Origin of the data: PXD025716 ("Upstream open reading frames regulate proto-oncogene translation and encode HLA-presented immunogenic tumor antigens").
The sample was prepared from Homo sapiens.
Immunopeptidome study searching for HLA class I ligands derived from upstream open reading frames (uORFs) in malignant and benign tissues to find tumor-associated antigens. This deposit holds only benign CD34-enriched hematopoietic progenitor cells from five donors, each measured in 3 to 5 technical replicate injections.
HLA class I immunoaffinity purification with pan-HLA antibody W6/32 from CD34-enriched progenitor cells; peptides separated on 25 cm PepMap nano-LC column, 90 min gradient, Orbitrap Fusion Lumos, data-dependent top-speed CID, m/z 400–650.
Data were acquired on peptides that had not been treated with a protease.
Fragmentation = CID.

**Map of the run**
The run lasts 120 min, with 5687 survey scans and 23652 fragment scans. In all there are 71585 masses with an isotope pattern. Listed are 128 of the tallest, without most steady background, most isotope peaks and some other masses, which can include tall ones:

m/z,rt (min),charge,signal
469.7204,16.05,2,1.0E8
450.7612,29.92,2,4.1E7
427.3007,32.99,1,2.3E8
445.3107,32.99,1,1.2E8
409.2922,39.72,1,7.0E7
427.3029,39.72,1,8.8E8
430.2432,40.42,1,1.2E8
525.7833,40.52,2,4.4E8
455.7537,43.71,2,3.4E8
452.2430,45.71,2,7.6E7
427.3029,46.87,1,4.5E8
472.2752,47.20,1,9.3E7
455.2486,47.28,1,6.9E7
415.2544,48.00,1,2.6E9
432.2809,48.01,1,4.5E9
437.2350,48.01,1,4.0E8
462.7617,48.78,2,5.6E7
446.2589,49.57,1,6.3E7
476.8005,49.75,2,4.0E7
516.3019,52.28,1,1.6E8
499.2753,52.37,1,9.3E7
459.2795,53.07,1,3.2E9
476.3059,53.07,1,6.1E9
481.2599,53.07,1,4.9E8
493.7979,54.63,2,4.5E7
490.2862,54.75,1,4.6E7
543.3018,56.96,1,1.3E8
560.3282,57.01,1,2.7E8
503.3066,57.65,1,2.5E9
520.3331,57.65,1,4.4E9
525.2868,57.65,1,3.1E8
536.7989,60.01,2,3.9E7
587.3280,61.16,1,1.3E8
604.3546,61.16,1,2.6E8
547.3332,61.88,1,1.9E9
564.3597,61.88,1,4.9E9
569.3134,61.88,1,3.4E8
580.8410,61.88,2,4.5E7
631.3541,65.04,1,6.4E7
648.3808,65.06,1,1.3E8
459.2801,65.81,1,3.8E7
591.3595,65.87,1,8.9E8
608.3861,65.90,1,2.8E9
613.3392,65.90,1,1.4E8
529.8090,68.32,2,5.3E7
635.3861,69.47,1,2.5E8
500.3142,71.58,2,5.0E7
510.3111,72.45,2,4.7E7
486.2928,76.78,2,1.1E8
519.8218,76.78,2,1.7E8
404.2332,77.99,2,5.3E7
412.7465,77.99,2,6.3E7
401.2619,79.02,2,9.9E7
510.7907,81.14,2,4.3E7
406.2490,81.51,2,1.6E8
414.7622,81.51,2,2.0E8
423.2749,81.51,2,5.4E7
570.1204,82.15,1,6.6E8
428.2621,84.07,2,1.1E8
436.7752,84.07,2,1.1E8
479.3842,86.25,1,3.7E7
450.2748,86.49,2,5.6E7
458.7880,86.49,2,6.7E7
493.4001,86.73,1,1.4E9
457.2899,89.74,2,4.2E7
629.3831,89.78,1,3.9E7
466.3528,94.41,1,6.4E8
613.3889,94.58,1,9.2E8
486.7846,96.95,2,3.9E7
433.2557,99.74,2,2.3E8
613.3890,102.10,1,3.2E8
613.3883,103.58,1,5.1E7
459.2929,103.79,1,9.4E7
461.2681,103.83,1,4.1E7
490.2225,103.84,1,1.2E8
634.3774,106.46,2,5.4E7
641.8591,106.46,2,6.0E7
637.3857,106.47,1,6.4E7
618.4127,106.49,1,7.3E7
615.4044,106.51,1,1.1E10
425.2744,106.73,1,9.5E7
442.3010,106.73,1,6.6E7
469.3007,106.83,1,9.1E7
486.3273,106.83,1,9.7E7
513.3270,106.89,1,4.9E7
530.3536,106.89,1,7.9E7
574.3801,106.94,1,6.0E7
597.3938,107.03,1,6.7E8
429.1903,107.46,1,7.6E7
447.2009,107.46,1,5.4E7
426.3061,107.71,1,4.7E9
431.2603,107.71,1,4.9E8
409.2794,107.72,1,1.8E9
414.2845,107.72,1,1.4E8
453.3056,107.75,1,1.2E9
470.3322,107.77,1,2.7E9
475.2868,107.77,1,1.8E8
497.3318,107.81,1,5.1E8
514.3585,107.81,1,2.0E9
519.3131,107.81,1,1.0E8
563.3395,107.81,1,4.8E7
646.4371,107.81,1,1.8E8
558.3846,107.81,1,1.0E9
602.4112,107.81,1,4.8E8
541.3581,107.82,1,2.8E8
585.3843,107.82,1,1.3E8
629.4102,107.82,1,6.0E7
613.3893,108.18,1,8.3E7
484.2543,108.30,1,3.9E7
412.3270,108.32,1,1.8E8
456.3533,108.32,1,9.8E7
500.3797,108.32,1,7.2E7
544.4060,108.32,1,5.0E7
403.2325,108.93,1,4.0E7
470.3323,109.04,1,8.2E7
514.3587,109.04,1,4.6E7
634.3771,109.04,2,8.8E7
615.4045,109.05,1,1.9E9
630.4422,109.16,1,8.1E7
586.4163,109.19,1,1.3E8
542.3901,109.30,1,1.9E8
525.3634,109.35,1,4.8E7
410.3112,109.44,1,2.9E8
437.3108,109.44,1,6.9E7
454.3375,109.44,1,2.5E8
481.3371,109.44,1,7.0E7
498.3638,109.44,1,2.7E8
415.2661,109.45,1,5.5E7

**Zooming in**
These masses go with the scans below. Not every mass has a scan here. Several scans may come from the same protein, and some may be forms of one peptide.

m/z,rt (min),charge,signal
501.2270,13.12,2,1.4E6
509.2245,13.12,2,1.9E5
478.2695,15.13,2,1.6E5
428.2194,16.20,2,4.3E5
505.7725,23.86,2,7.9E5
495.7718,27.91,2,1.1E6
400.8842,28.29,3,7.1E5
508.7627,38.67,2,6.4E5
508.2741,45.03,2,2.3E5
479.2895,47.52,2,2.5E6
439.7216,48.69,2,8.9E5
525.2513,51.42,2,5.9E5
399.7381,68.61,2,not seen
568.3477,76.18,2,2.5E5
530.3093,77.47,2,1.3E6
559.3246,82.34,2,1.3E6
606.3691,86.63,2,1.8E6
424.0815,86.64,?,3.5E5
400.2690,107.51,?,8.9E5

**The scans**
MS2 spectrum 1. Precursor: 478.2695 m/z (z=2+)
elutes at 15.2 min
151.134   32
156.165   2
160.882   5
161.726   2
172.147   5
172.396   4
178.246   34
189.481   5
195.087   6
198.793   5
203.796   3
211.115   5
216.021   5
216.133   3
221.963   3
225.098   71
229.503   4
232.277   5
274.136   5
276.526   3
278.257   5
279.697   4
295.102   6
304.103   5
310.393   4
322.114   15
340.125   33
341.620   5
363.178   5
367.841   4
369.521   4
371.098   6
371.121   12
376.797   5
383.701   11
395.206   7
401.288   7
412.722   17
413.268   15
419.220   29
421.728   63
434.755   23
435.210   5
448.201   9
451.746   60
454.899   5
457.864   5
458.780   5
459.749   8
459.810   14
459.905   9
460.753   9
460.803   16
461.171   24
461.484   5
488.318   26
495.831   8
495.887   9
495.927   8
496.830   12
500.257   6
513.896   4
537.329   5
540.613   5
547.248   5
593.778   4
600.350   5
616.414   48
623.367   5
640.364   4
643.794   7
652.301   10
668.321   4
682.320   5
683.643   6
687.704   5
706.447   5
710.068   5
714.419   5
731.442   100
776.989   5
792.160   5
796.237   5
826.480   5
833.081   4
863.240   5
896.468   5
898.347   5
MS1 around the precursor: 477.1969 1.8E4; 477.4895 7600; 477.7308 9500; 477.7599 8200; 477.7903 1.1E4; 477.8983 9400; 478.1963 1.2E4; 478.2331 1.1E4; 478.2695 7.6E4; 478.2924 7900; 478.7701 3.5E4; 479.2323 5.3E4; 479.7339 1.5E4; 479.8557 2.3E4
Assigned peaks:
401.29,y3 +LRL
488.32,y4 +S
616.41,y5 +K
731.44,y6 +D
434.76,y7++ +H
225.10,b2 +SH
340.13,b3 +D
412.72,b7++
714.42,y6-NH3
322.11,b3-H2O
First choice: SHDKSLRL
Confidence in the match: 99%

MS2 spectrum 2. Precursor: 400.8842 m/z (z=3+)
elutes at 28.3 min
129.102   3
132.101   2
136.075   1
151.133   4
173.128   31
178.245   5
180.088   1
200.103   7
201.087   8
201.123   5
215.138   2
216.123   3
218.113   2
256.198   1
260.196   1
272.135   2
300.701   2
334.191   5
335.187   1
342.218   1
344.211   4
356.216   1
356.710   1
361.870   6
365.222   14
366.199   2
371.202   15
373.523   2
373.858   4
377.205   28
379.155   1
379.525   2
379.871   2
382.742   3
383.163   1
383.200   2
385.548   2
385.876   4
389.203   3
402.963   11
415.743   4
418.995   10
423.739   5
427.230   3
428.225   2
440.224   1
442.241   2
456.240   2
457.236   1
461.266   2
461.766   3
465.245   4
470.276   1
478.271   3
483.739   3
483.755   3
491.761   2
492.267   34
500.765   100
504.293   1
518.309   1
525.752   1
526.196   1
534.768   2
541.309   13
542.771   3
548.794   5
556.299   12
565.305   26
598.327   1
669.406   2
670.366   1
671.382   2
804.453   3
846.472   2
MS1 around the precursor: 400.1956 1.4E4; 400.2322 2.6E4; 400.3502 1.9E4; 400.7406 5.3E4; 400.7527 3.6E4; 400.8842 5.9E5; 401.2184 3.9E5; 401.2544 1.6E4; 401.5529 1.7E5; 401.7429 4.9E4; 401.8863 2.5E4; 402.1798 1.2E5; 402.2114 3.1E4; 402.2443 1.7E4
Assigned peaks:
218.11,y2 +QA
427.23,y6++
500.77,y7++ +F
201.12,b2 +SL
504.29,b4 +FR
846.47,b6 +WR
423.74,b6++
492.27,b7++ +H
556.30,b8++ +Q
200.10,y2-H2O
201.09,y2-NH3
548.79,y8-NH3++
483.76,b7-NH3++
173.13,a2
First choice: SLFRWRHQA
Confidence in the match: 99%

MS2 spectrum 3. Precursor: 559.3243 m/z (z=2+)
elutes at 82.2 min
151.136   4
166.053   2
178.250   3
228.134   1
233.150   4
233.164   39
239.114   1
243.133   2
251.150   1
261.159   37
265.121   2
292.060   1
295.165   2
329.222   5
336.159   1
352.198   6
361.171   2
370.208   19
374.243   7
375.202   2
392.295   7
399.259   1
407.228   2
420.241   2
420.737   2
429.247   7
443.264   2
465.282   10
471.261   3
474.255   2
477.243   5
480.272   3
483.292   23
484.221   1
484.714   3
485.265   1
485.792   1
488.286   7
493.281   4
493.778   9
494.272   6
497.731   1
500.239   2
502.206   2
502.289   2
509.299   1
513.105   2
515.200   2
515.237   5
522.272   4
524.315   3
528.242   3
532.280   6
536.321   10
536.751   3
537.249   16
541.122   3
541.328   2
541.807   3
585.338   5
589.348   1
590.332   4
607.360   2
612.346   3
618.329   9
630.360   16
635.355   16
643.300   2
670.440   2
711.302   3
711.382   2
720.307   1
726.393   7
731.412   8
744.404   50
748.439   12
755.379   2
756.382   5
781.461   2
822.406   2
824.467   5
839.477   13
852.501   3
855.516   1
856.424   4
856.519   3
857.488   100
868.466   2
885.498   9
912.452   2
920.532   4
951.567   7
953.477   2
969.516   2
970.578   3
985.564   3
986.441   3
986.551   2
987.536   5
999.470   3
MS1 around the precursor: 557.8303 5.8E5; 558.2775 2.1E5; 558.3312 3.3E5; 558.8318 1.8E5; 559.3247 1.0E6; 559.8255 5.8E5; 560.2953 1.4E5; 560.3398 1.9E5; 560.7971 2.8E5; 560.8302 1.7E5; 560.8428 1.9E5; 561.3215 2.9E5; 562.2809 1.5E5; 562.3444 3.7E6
Assigned peaks:
233.15,y2 +TL
370.21,y3 +H
483.29,y4 +I
630.36,y5 +F
744.40,y6 +N
857.49,y7 +I
429.25,y7++
970.58,y8 +L
485.79,y8++
261.16,b2 +FL
374.24,b3 +I
488.29,b4 +N
635.36,b5 +F
748.44,b6 +I
885.50,b7 +H
986.55,b8 +T
493.78,b8++
352.20,y3-H2O
465.28,y4-H2O
612.35,y5-H2O
726.39,y6-H2O
839.48,y7-H2O
420.24,y7-H2O++
420.74,y7-NH3++
471.26,b4-NH3
618.33,b5-NH3
731.41,b6-NH3
868.47,b7-NH3
969.52,b8-NH3
485.27,b8-NH3++
233.16,a2
607.36,a5
228.13,internal IN
239.11,internal HT
251.15,internal IH
375.20,internal INF
First choice: FLINFIHTL
Confidence in the match: 99%

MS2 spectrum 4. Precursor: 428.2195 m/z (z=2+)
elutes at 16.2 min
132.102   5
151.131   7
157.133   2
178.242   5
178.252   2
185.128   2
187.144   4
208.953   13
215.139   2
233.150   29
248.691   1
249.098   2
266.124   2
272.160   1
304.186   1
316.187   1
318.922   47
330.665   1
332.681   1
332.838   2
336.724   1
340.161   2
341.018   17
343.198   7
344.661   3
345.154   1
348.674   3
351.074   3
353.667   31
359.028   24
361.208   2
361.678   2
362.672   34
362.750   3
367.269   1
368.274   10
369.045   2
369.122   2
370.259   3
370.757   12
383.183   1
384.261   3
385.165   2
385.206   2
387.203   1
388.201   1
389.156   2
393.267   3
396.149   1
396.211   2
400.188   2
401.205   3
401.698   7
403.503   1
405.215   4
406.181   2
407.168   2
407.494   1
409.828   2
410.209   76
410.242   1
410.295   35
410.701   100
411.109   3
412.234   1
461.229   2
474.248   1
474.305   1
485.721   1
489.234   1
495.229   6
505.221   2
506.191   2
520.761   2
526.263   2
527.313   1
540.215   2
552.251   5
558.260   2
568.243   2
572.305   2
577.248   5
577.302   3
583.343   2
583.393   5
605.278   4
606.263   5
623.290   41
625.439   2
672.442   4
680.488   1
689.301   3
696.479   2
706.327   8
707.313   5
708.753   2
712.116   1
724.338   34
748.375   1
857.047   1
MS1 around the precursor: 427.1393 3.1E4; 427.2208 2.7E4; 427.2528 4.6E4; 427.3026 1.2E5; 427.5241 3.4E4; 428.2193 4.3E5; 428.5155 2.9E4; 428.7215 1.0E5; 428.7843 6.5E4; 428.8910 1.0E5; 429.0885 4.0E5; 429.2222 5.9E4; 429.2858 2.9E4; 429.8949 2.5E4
Assigned peaks:
132.10,y1 +I
233.15,y2 +T
304.19,y3 +A
361.21,y4 +G
266.12,b2 +QH
495.23,b5 +SAA
552.25,b6 +G
623.29,b7 +A
724.34,b8 +T
362.67,b8++
215.14,y2-H2O
343.20,y4-H2O
572.31,y7-H2O
249.10,b2-NH3
406.18,b4-H2O
407.17,b4-NH3
605.28,b7-H2O
606.26,b7-NH3
706.33,b8-H2O
707.31,b8-NH3
353.67,b8-H2O++
First choice: QHSAAGATI
Confidence in the match: 99%

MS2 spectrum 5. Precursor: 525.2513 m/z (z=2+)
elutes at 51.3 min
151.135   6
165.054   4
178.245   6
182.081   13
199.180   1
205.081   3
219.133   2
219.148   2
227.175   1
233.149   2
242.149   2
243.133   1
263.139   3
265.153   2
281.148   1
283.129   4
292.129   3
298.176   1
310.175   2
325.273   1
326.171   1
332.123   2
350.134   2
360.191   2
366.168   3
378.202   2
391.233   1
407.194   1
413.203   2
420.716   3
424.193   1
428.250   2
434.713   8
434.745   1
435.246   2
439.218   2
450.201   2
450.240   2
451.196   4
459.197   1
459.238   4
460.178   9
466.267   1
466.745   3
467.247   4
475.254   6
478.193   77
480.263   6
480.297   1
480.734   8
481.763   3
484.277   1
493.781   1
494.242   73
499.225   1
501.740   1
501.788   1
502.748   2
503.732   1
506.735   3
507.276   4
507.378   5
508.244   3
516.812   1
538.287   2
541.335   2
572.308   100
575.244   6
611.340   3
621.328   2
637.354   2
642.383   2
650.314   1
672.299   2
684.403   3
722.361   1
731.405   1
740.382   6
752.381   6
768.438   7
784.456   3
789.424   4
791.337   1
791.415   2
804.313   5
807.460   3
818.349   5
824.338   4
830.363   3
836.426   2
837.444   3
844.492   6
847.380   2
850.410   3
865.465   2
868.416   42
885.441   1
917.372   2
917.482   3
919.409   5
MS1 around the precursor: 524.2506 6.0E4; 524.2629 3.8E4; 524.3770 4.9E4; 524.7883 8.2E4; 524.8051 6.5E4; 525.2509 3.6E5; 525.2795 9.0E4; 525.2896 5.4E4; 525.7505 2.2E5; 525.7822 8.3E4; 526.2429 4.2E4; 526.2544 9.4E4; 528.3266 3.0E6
Assigned peaks:
182.08,y1 +Y
281.15,y2 +V
378.20,y3 +P
475.25,y4 +P
572.31,y5 +P
350.13,b3 +EGY
478.19,b4 +Q
575.24,b5 +P
672.30,b6 +P
868.42,b8 +PV
263.14,y2-H2O
360.19,y3-H2O
332.12,b3-H2O
460.18,b4-H2O
850.41,b8-H2O
292.13,internal YQ
391.23,internal PPPV
First choice: EGYQPPPVY
Confidence in the match: 99%
Another precursor seems to contribute: SPIDVVEKY (2+), giving b3 298.18, y2 310.18, b4 413.20, y3 439.22, y4 538.29, b6 611.34, y5 637.35, b7 740.38, y6 752.38, y7 865.47

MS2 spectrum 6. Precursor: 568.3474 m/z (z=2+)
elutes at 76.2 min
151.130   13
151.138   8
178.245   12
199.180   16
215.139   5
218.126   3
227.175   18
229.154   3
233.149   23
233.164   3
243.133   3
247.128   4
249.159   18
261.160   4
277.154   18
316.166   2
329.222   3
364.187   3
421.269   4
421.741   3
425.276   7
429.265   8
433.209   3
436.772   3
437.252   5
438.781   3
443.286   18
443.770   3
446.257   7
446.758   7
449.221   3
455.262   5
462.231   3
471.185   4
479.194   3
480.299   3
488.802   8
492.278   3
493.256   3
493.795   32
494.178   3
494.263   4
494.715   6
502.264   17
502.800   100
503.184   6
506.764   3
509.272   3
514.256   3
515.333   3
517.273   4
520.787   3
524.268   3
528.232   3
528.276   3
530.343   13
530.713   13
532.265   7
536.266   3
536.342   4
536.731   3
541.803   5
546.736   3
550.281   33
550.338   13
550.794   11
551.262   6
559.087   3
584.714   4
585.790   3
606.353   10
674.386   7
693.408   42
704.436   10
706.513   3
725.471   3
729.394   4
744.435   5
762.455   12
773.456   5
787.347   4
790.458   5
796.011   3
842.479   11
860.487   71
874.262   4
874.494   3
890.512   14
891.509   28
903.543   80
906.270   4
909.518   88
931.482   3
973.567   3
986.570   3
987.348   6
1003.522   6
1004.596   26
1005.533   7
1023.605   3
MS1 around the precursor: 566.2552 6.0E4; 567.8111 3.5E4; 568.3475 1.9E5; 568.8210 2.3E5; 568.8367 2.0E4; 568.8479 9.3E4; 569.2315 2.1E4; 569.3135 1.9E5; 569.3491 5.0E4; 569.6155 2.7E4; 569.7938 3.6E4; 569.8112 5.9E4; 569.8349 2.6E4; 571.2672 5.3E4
Assigned peaks:
233.15,y2 +TI
443.29,y4 +PL
606.35,y5 +Y
762.46,y6 +R
909.52,y7 +F
455.26,y7++
227.18,b2 +IL
530.34,b4 +FR
693.41,b5 +Y
790.46,b6 +P
903.54,b7 +L
1004.60,b8 +T
502.80,b8++
215.14,y2-H2O
425.28,y4-H2O
744.44,y6-H2O
891.51,y7-H2O
446.26,y7-H2O++
493.80,b8-H2O++
199.18,a2
233.16,internal LF-CO
261.16,internal LF
446.76,y7-H2O++ 13C
First choice: ILFRYPLTI
Confidence in the match: 99%

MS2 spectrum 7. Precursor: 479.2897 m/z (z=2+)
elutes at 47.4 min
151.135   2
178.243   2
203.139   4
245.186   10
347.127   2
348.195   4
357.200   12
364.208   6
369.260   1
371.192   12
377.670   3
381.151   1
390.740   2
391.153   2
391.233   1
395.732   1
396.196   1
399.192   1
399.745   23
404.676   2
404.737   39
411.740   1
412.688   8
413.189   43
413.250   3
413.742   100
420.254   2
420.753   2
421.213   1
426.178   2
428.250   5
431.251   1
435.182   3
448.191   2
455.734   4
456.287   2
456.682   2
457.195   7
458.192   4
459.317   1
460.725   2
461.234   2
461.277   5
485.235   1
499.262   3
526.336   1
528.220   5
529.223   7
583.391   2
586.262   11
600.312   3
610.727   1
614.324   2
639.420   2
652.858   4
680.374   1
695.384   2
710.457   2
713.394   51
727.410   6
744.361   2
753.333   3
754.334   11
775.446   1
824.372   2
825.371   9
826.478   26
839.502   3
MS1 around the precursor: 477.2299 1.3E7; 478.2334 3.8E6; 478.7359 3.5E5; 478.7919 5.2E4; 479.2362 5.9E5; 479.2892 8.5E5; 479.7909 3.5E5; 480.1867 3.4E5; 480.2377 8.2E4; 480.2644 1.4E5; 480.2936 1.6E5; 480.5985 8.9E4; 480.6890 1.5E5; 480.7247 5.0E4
Assigned peaks:
245.19,y2 +IL
459.32,y4 +TL
499.26,b5
600.31,b6 +T
713.39,b7 +L
357.20,b7++
826.48,b8 +I
413.74,b8++
420.75,y8-H2O++
695.38,b7-H2O
348.20,b7-H2O++
404.74,b8-H2O++
First choice: VRDGATLIL
Confidence in the match: 95%

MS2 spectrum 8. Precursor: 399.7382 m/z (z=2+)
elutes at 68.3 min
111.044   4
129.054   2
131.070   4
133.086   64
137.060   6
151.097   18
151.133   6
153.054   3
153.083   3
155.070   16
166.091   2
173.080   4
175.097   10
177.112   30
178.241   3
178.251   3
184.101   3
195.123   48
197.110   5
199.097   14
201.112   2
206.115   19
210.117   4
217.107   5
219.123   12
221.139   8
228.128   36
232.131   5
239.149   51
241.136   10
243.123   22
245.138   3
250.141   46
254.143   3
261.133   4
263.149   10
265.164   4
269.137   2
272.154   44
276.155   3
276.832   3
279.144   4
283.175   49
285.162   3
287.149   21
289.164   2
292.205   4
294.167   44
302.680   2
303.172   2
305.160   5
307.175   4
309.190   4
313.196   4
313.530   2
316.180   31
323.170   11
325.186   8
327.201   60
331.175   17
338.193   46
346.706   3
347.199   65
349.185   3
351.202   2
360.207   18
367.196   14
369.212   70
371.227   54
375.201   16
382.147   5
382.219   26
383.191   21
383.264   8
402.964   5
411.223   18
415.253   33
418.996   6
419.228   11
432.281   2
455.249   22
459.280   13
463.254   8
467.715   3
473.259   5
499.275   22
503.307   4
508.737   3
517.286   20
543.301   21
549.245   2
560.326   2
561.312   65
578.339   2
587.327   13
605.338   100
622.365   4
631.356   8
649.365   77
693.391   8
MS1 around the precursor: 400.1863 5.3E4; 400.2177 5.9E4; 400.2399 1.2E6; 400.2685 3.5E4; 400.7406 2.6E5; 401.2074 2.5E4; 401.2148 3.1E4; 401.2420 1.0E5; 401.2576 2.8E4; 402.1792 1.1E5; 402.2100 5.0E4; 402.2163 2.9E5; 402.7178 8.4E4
Assigned peaks: none
First choice: unassigned

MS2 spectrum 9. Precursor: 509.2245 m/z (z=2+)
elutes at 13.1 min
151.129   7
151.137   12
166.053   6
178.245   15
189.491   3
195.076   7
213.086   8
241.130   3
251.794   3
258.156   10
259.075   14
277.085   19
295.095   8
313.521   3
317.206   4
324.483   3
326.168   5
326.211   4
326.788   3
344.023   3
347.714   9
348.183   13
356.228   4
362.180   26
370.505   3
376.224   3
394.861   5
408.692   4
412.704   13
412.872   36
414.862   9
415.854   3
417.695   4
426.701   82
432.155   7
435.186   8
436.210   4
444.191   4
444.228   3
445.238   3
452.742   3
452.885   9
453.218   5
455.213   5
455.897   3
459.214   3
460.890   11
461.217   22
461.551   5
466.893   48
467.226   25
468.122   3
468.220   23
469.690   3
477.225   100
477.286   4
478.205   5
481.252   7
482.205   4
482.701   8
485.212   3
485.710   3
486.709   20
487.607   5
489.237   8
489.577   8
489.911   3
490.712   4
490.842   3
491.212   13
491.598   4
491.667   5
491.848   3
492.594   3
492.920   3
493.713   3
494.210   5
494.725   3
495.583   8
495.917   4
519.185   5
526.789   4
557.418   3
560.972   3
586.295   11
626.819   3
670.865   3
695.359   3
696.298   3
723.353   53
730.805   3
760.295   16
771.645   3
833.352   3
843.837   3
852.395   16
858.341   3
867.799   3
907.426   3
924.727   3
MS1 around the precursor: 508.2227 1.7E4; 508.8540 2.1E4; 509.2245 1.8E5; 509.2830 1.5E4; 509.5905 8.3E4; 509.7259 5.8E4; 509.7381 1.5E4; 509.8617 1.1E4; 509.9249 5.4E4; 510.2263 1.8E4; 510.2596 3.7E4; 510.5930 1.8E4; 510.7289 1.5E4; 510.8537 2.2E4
Assigned peaks:
166.05,y1 +M(ox)
295.10,y2 +E
432.16,y3 +H
519.19,y4 +S
760.30,y7 +GPS
258.16,b2 +TR
586.30,b6
723.35,b7 +H
362.18,b7++
852.40,b8 +E
426.70,b8++
277.09,y2-H2O
696.30,y7-CH4SO
241.13,b2-NH3
481.25,b5-H2O
417.70,b8-H2O++
695.36,a7
477.23,prec-CH4SO++
First choice: TRGPSSHEM(ox)
Confidence in the match: 99%

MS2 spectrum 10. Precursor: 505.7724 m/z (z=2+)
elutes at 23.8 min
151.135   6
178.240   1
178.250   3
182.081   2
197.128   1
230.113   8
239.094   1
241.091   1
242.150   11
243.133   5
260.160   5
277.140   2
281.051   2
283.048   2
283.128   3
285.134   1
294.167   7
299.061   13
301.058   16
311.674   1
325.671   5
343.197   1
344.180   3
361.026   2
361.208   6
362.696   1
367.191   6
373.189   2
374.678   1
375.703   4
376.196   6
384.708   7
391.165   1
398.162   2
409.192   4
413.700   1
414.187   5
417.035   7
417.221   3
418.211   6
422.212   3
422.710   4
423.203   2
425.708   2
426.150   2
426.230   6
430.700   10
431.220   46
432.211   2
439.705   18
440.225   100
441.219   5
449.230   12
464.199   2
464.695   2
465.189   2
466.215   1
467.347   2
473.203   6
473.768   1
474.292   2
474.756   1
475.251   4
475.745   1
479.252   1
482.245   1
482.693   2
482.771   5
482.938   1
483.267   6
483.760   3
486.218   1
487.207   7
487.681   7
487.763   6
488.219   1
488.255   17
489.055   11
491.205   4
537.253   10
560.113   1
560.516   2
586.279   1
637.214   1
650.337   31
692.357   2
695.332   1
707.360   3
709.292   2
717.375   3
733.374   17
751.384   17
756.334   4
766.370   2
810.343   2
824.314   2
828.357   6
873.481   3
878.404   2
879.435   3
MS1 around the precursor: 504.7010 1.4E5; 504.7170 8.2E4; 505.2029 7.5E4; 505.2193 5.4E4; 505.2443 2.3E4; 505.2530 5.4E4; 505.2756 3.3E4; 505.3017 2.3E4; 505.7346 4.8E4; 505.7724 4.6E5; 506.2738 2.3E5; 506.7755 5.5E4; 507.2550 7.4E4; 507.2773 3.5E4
Assigned peaks:
260.16,y2 +QL
361.21,y3 +T
474.29,y4 +L
717.38,y7 +DGA
873.48,y8 +R
294.17,b2 +HR
409.19,b3 +D
466.22,b4 +G
537.25,b5 +A
650.34,b6 +L
325.67,b6++
751.38,b7 +T
376.20,b7++
879.44,b8 +Q
440.23,b8++
242.15,y2-H2O
243.13,y2-NH3
343.20,y3-H2O
344.18,y3-NH3
277.14,b2-NH3
733.37,b7-H2O
367.19,b7-H2O++
431.22,b8-H2O++
230.11,internal TQ
First choice: HRDGALTQL
Confidence in the match: 99%

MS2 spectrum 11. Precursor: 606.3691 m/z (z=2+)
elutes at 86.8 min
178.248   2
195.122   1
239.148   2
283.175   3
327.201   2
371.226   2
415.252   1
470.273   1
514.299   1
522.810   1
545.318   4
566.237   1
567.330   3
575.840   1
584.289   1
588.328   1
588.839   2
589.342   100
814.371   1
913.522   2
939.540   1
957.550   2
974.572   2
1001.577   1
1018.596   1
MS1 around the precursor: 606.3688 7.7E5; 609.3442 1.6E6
Assigned peaks: none
First choice: not identified

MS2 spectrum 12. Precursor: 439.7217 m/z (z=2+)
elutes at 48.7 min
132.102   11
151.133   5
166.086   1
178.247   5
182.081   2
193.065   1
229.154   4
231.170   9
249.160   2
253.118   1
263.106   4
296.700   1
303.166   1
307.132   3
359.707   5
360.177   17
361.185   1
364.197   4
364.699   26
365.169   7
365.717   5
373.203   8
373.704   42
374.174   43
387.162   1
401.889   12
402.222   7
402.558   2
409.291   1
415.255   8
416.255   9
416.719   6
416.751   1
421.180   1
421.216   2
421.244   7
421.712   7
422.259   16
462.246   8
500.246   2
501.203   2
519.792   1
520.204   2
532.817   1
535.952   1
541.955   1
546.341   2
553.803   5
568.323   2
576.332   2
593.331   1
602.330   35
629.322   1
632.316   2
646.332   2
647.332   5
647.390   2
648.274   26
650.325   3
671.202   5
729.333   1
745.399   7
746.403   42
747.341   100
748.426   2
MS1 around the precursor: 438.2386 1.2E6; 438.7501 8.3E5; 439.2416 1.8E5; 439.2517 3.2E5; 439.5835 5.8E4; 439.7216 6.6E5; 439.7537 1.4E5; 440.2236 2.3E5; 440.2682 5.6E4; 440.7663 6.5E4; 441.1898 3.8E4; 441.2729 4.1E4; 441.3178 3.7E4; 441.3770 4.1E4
Assigned peaks:
132.10,y1 +L
231.17,y2 +V
387.16,b3 +DRD
501.20,b5 +GG
648.27,b6 +F
747.34,b7 +V
374.17,b7++
745.40,y7-H2O
373.20,y7-H2O++
729.33,b7-H2O
365.17,b7-H2O++
361.19,internal GGFV
First choice: DRDGGFVL
Confidence in the match: 98%

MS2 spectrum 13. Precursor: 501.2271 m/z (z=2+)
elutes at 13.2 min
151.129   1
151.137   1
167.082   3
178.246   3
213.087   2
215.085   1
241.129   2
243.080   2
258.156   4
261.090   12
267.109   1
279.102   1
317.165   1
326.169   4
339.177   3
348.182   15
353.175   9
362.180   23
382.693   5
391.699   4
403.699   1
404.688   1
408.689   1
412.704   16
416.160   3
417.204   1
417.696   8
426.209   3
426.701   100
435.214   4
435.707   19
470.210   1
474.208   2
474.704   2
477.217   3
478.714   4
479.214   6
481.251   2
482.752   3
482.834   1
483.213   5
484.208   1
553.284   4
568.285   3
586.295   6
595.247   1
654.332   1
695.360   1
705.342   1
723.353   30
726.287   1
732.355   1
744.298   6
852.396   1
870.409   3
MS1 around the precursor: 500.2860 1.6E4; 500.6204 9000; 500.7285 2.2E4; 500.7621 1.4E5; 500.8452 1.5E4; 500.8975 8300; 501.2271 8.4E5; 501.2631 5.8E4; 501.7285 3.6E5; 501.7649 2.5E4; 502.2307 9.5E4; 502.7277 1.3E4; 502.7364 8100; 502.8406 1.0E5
Against scan 9, the neutral mass is about 15.99 Da lighter. The peaks in common include that scan's b2, b6, b7, b7++, b8 and b8++. Moved by the same mass: that scan's y2 to 279.10, y3 to 416.16, y7 to 744.30.
Assigned peaks:
279.10,y2 +EM
416.16,y3 +H
744.30,y7
258.16,b2 +TR
586.30,b6
723.35,b7 +H
362.18,b7++
852.40,b8 +E
426.70,b8++
261.09,y2-H2O
726.29,y7-H2O
241.13,b2-NH3
481.25,b5-H2O
568.29,b6-H2O
705.34,b7-H2O
353.18,b7-H2O++
417.70,b8-H2O++
695.36,a7
267.11,internal HE
First choice: TRGPSSHEM
Confidence in the match: 99%

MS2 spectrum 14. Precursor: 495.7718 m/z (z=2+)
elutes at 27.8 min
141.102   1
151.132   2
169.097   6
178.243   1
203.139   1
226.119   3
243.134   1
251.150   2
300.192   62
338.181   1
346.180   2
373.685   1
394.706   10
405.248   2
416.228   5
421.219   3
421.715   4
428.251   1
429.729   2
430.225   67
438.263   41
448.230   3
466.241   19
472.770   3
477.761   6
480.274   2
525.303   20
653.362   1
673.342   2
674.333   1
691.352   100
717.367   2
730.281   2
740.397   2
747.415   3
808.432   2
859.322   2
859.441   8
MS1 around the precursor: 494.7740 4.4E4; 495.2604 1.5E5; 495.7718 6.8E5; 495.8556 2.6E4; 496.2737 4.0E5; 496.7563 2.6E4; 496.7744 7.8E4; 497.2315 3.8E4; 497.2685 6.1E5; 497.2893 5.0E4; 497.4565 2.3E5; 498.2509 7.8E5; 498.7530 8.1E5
Assigned peaks:
203.14,y2 +AL
300.19,y3 +P
428.25,y4 +Q
525.30,y5 +P
653.36,y6 +Q
740.40,y7 +S
251.15,b2 +IH
338.18,b3 +S
466.24,b4 +Q
691.35,b6 +PQ
346.18,b6++
394.71,b7++ +P
859.44,b8 +A
430.23,b8++
448.23,b4-H2O
673.34,b6-H2O
421.22,b8-H2O++
421.72,b8-NH3++
141.10,internal PA-CO
169.10,internal PA
226.12,internal QP
First choice: IHSQPQPAL
Confidence in the match: 99%

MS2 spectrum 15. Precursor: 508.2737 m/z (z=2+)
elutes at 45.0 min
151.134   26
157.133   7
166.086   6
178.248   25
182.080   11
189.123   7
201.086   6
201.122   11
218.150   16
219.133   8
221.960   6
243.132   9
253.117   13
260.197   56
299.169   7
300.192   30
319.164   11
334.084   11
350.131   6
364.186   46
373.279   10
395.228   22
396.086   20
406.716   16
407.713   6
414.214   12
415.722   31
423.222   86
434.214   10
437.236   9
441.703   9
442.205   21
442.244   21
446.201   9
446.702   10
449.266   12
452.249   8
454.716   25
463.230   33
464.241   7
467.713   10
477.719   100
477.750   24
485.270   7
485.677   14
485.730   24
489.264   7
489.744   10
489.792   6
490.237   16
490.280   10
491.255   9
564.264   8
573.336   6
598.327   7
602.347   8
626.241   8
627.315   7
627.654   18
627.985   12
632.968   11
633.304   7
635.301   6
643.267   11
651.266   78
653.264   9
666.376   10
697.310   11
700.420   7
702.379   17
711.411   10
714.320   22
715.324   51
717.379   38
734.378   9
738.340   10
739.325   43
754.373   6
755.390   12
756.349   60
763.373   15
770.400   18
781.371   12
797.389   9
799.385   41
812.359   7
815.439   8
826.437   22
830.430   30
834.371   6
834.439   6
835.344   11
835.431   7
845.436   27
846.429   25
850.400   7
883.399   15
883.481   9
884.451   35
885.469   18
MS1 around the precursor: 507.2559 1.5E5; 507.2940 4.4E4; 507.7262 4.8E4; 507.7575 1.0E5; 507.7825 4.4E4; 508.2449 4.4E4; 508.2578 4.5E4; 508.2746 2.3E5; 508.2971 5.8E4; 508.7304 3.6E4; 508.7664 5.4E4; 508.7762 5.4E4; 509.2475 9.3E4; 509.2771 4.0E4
Assigned peaks:
260.20,y2 +KL
373.28,y3 +I
602.35,y5 +ND
717.38,y6 +D
845.44,y7 +Q
423.22,y7++
299.17,b3 +GLQ
643.27,b6 +DND
756.35,b7 +I
884.45,b8 +K
414.21,y7-H2O++
626.24,b6-NH3
738.34,b7-H2O
739.33,b7-NH3
434.21,b8-NH3++
First choice: GLQDNDIKL
Confidence in the match: 99%

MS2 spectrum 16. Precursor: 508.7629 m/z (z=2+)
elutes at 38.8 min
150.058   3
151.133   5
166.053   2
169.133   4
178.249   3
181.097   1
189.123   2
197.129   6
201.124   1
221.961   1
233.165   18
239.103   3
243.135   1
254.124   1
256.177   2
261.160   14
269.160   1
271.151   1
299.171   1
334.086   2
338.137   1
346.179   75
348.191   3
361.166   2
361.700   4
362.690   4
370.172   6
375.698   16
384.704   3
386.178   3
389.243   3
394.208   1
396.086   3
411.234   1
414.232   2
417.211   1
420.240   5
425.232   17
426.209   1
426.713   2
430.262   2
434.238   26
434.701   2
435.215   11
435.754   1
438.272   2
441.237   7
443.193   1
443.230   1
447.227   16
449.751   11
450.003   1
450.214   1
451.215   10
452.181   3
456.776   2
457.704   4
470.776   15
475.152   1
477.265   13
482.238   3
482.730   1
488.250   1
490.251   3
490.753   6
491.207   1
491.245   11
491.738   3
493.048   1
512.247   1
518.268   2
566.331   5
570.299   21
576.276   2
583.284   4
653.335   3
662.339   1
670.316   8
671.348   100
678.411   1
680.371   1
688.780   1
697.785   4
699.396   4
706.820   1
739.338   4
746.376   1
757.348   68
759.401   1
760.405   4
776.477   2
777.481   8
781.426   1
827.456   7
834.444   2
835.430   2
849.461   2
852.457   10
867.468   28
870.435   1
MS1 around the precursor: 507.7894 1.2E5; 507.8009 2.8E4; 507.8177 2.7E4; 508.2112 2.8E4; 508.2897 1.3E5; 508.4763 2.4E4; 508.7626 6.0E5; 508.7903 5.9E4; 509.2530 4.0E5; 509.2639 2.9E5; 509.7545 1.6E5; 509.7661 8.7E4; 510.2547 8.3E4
Assigned peaks:
150.06,y1 +M
346.18,y3 +PV
447.23,y4 +T
518.27,y5 +A
746.38,y7 +DL
271.15,b2 +NR
386.18,b3 +D
570.30,b5 +LA
671.35,b6 +T
384.70,b7++ +P
867.47,b8 +V
434.24,b8++
443.23,y8-NH3++
254.12,b2-NH3
482.24,b4-NH3
653.34,b6-H2O
375.70,b7-H2O++
849.46,b8-H2O
425.23,b8-H2O++
169.13,internal PV-CO
197.13,internal PV
First choice: NRDLATPVM
Confidence in the match: 99%
Another precursor seems to contribute: LPQVQNTAM(ox) (2+), giving y1 166.05, y3 338.14, b4 438.27, y4 452.18, b5 566.33, b6 680.37, b7 781.43, b8 852.46

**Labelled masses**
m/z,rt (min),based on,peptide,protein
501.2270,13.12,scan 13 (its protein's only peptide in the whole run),TRGPSSHEM,CSTF2T (rests on one peptide)
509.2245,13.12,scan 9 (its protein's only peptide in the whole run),TRGPSSHEM(ox),CSTF2T (rests on one peptide)
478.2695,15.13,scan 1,SHDKSLRL,WDR3
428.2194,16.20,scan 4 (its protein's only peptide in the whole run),QHSAAGATI,POU2F1 (rests on one peptide)
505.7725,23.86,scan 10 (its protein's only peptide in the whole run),HRDGALTQL,POR (rests on one peptide)
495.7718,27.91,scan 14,IHSQPQPAL,WNK1
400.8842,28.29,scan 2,SLFRWRHQA,CDC37
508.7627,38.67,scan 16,NRDLATPVM,TXLNG
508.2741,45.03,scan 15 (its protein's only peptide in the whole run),GLQDNDIKL,USP13 (rests on one peptide)
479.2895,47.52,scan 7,VRDGATLIL,PLXNB2
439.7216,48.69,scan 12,DRDGGFVL,OBSL1
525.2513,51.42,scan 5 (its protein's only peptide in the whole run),EGYQPPPVY,Putative synaptogyrin-2 like protein (A8MWL6) (or a close relative) (rests on one peptide)
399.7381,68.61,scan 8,no label,-
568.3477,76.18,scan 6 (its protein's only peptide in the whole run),ILFRYPLTI,CA8 (rests on one peptide)
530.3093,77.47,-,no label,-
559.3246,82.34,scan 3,FLINFIHTL,PLXNB2
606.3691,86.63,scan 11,no label,-
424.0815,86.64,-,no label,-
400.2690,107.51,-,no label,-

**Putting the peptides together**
- Scans 3 and 7: 2 peptides of Plexin-B2 (PLXNB2, O15031). These scans cover residues 1328-1336 and 1550-1558 of its 1838 residues.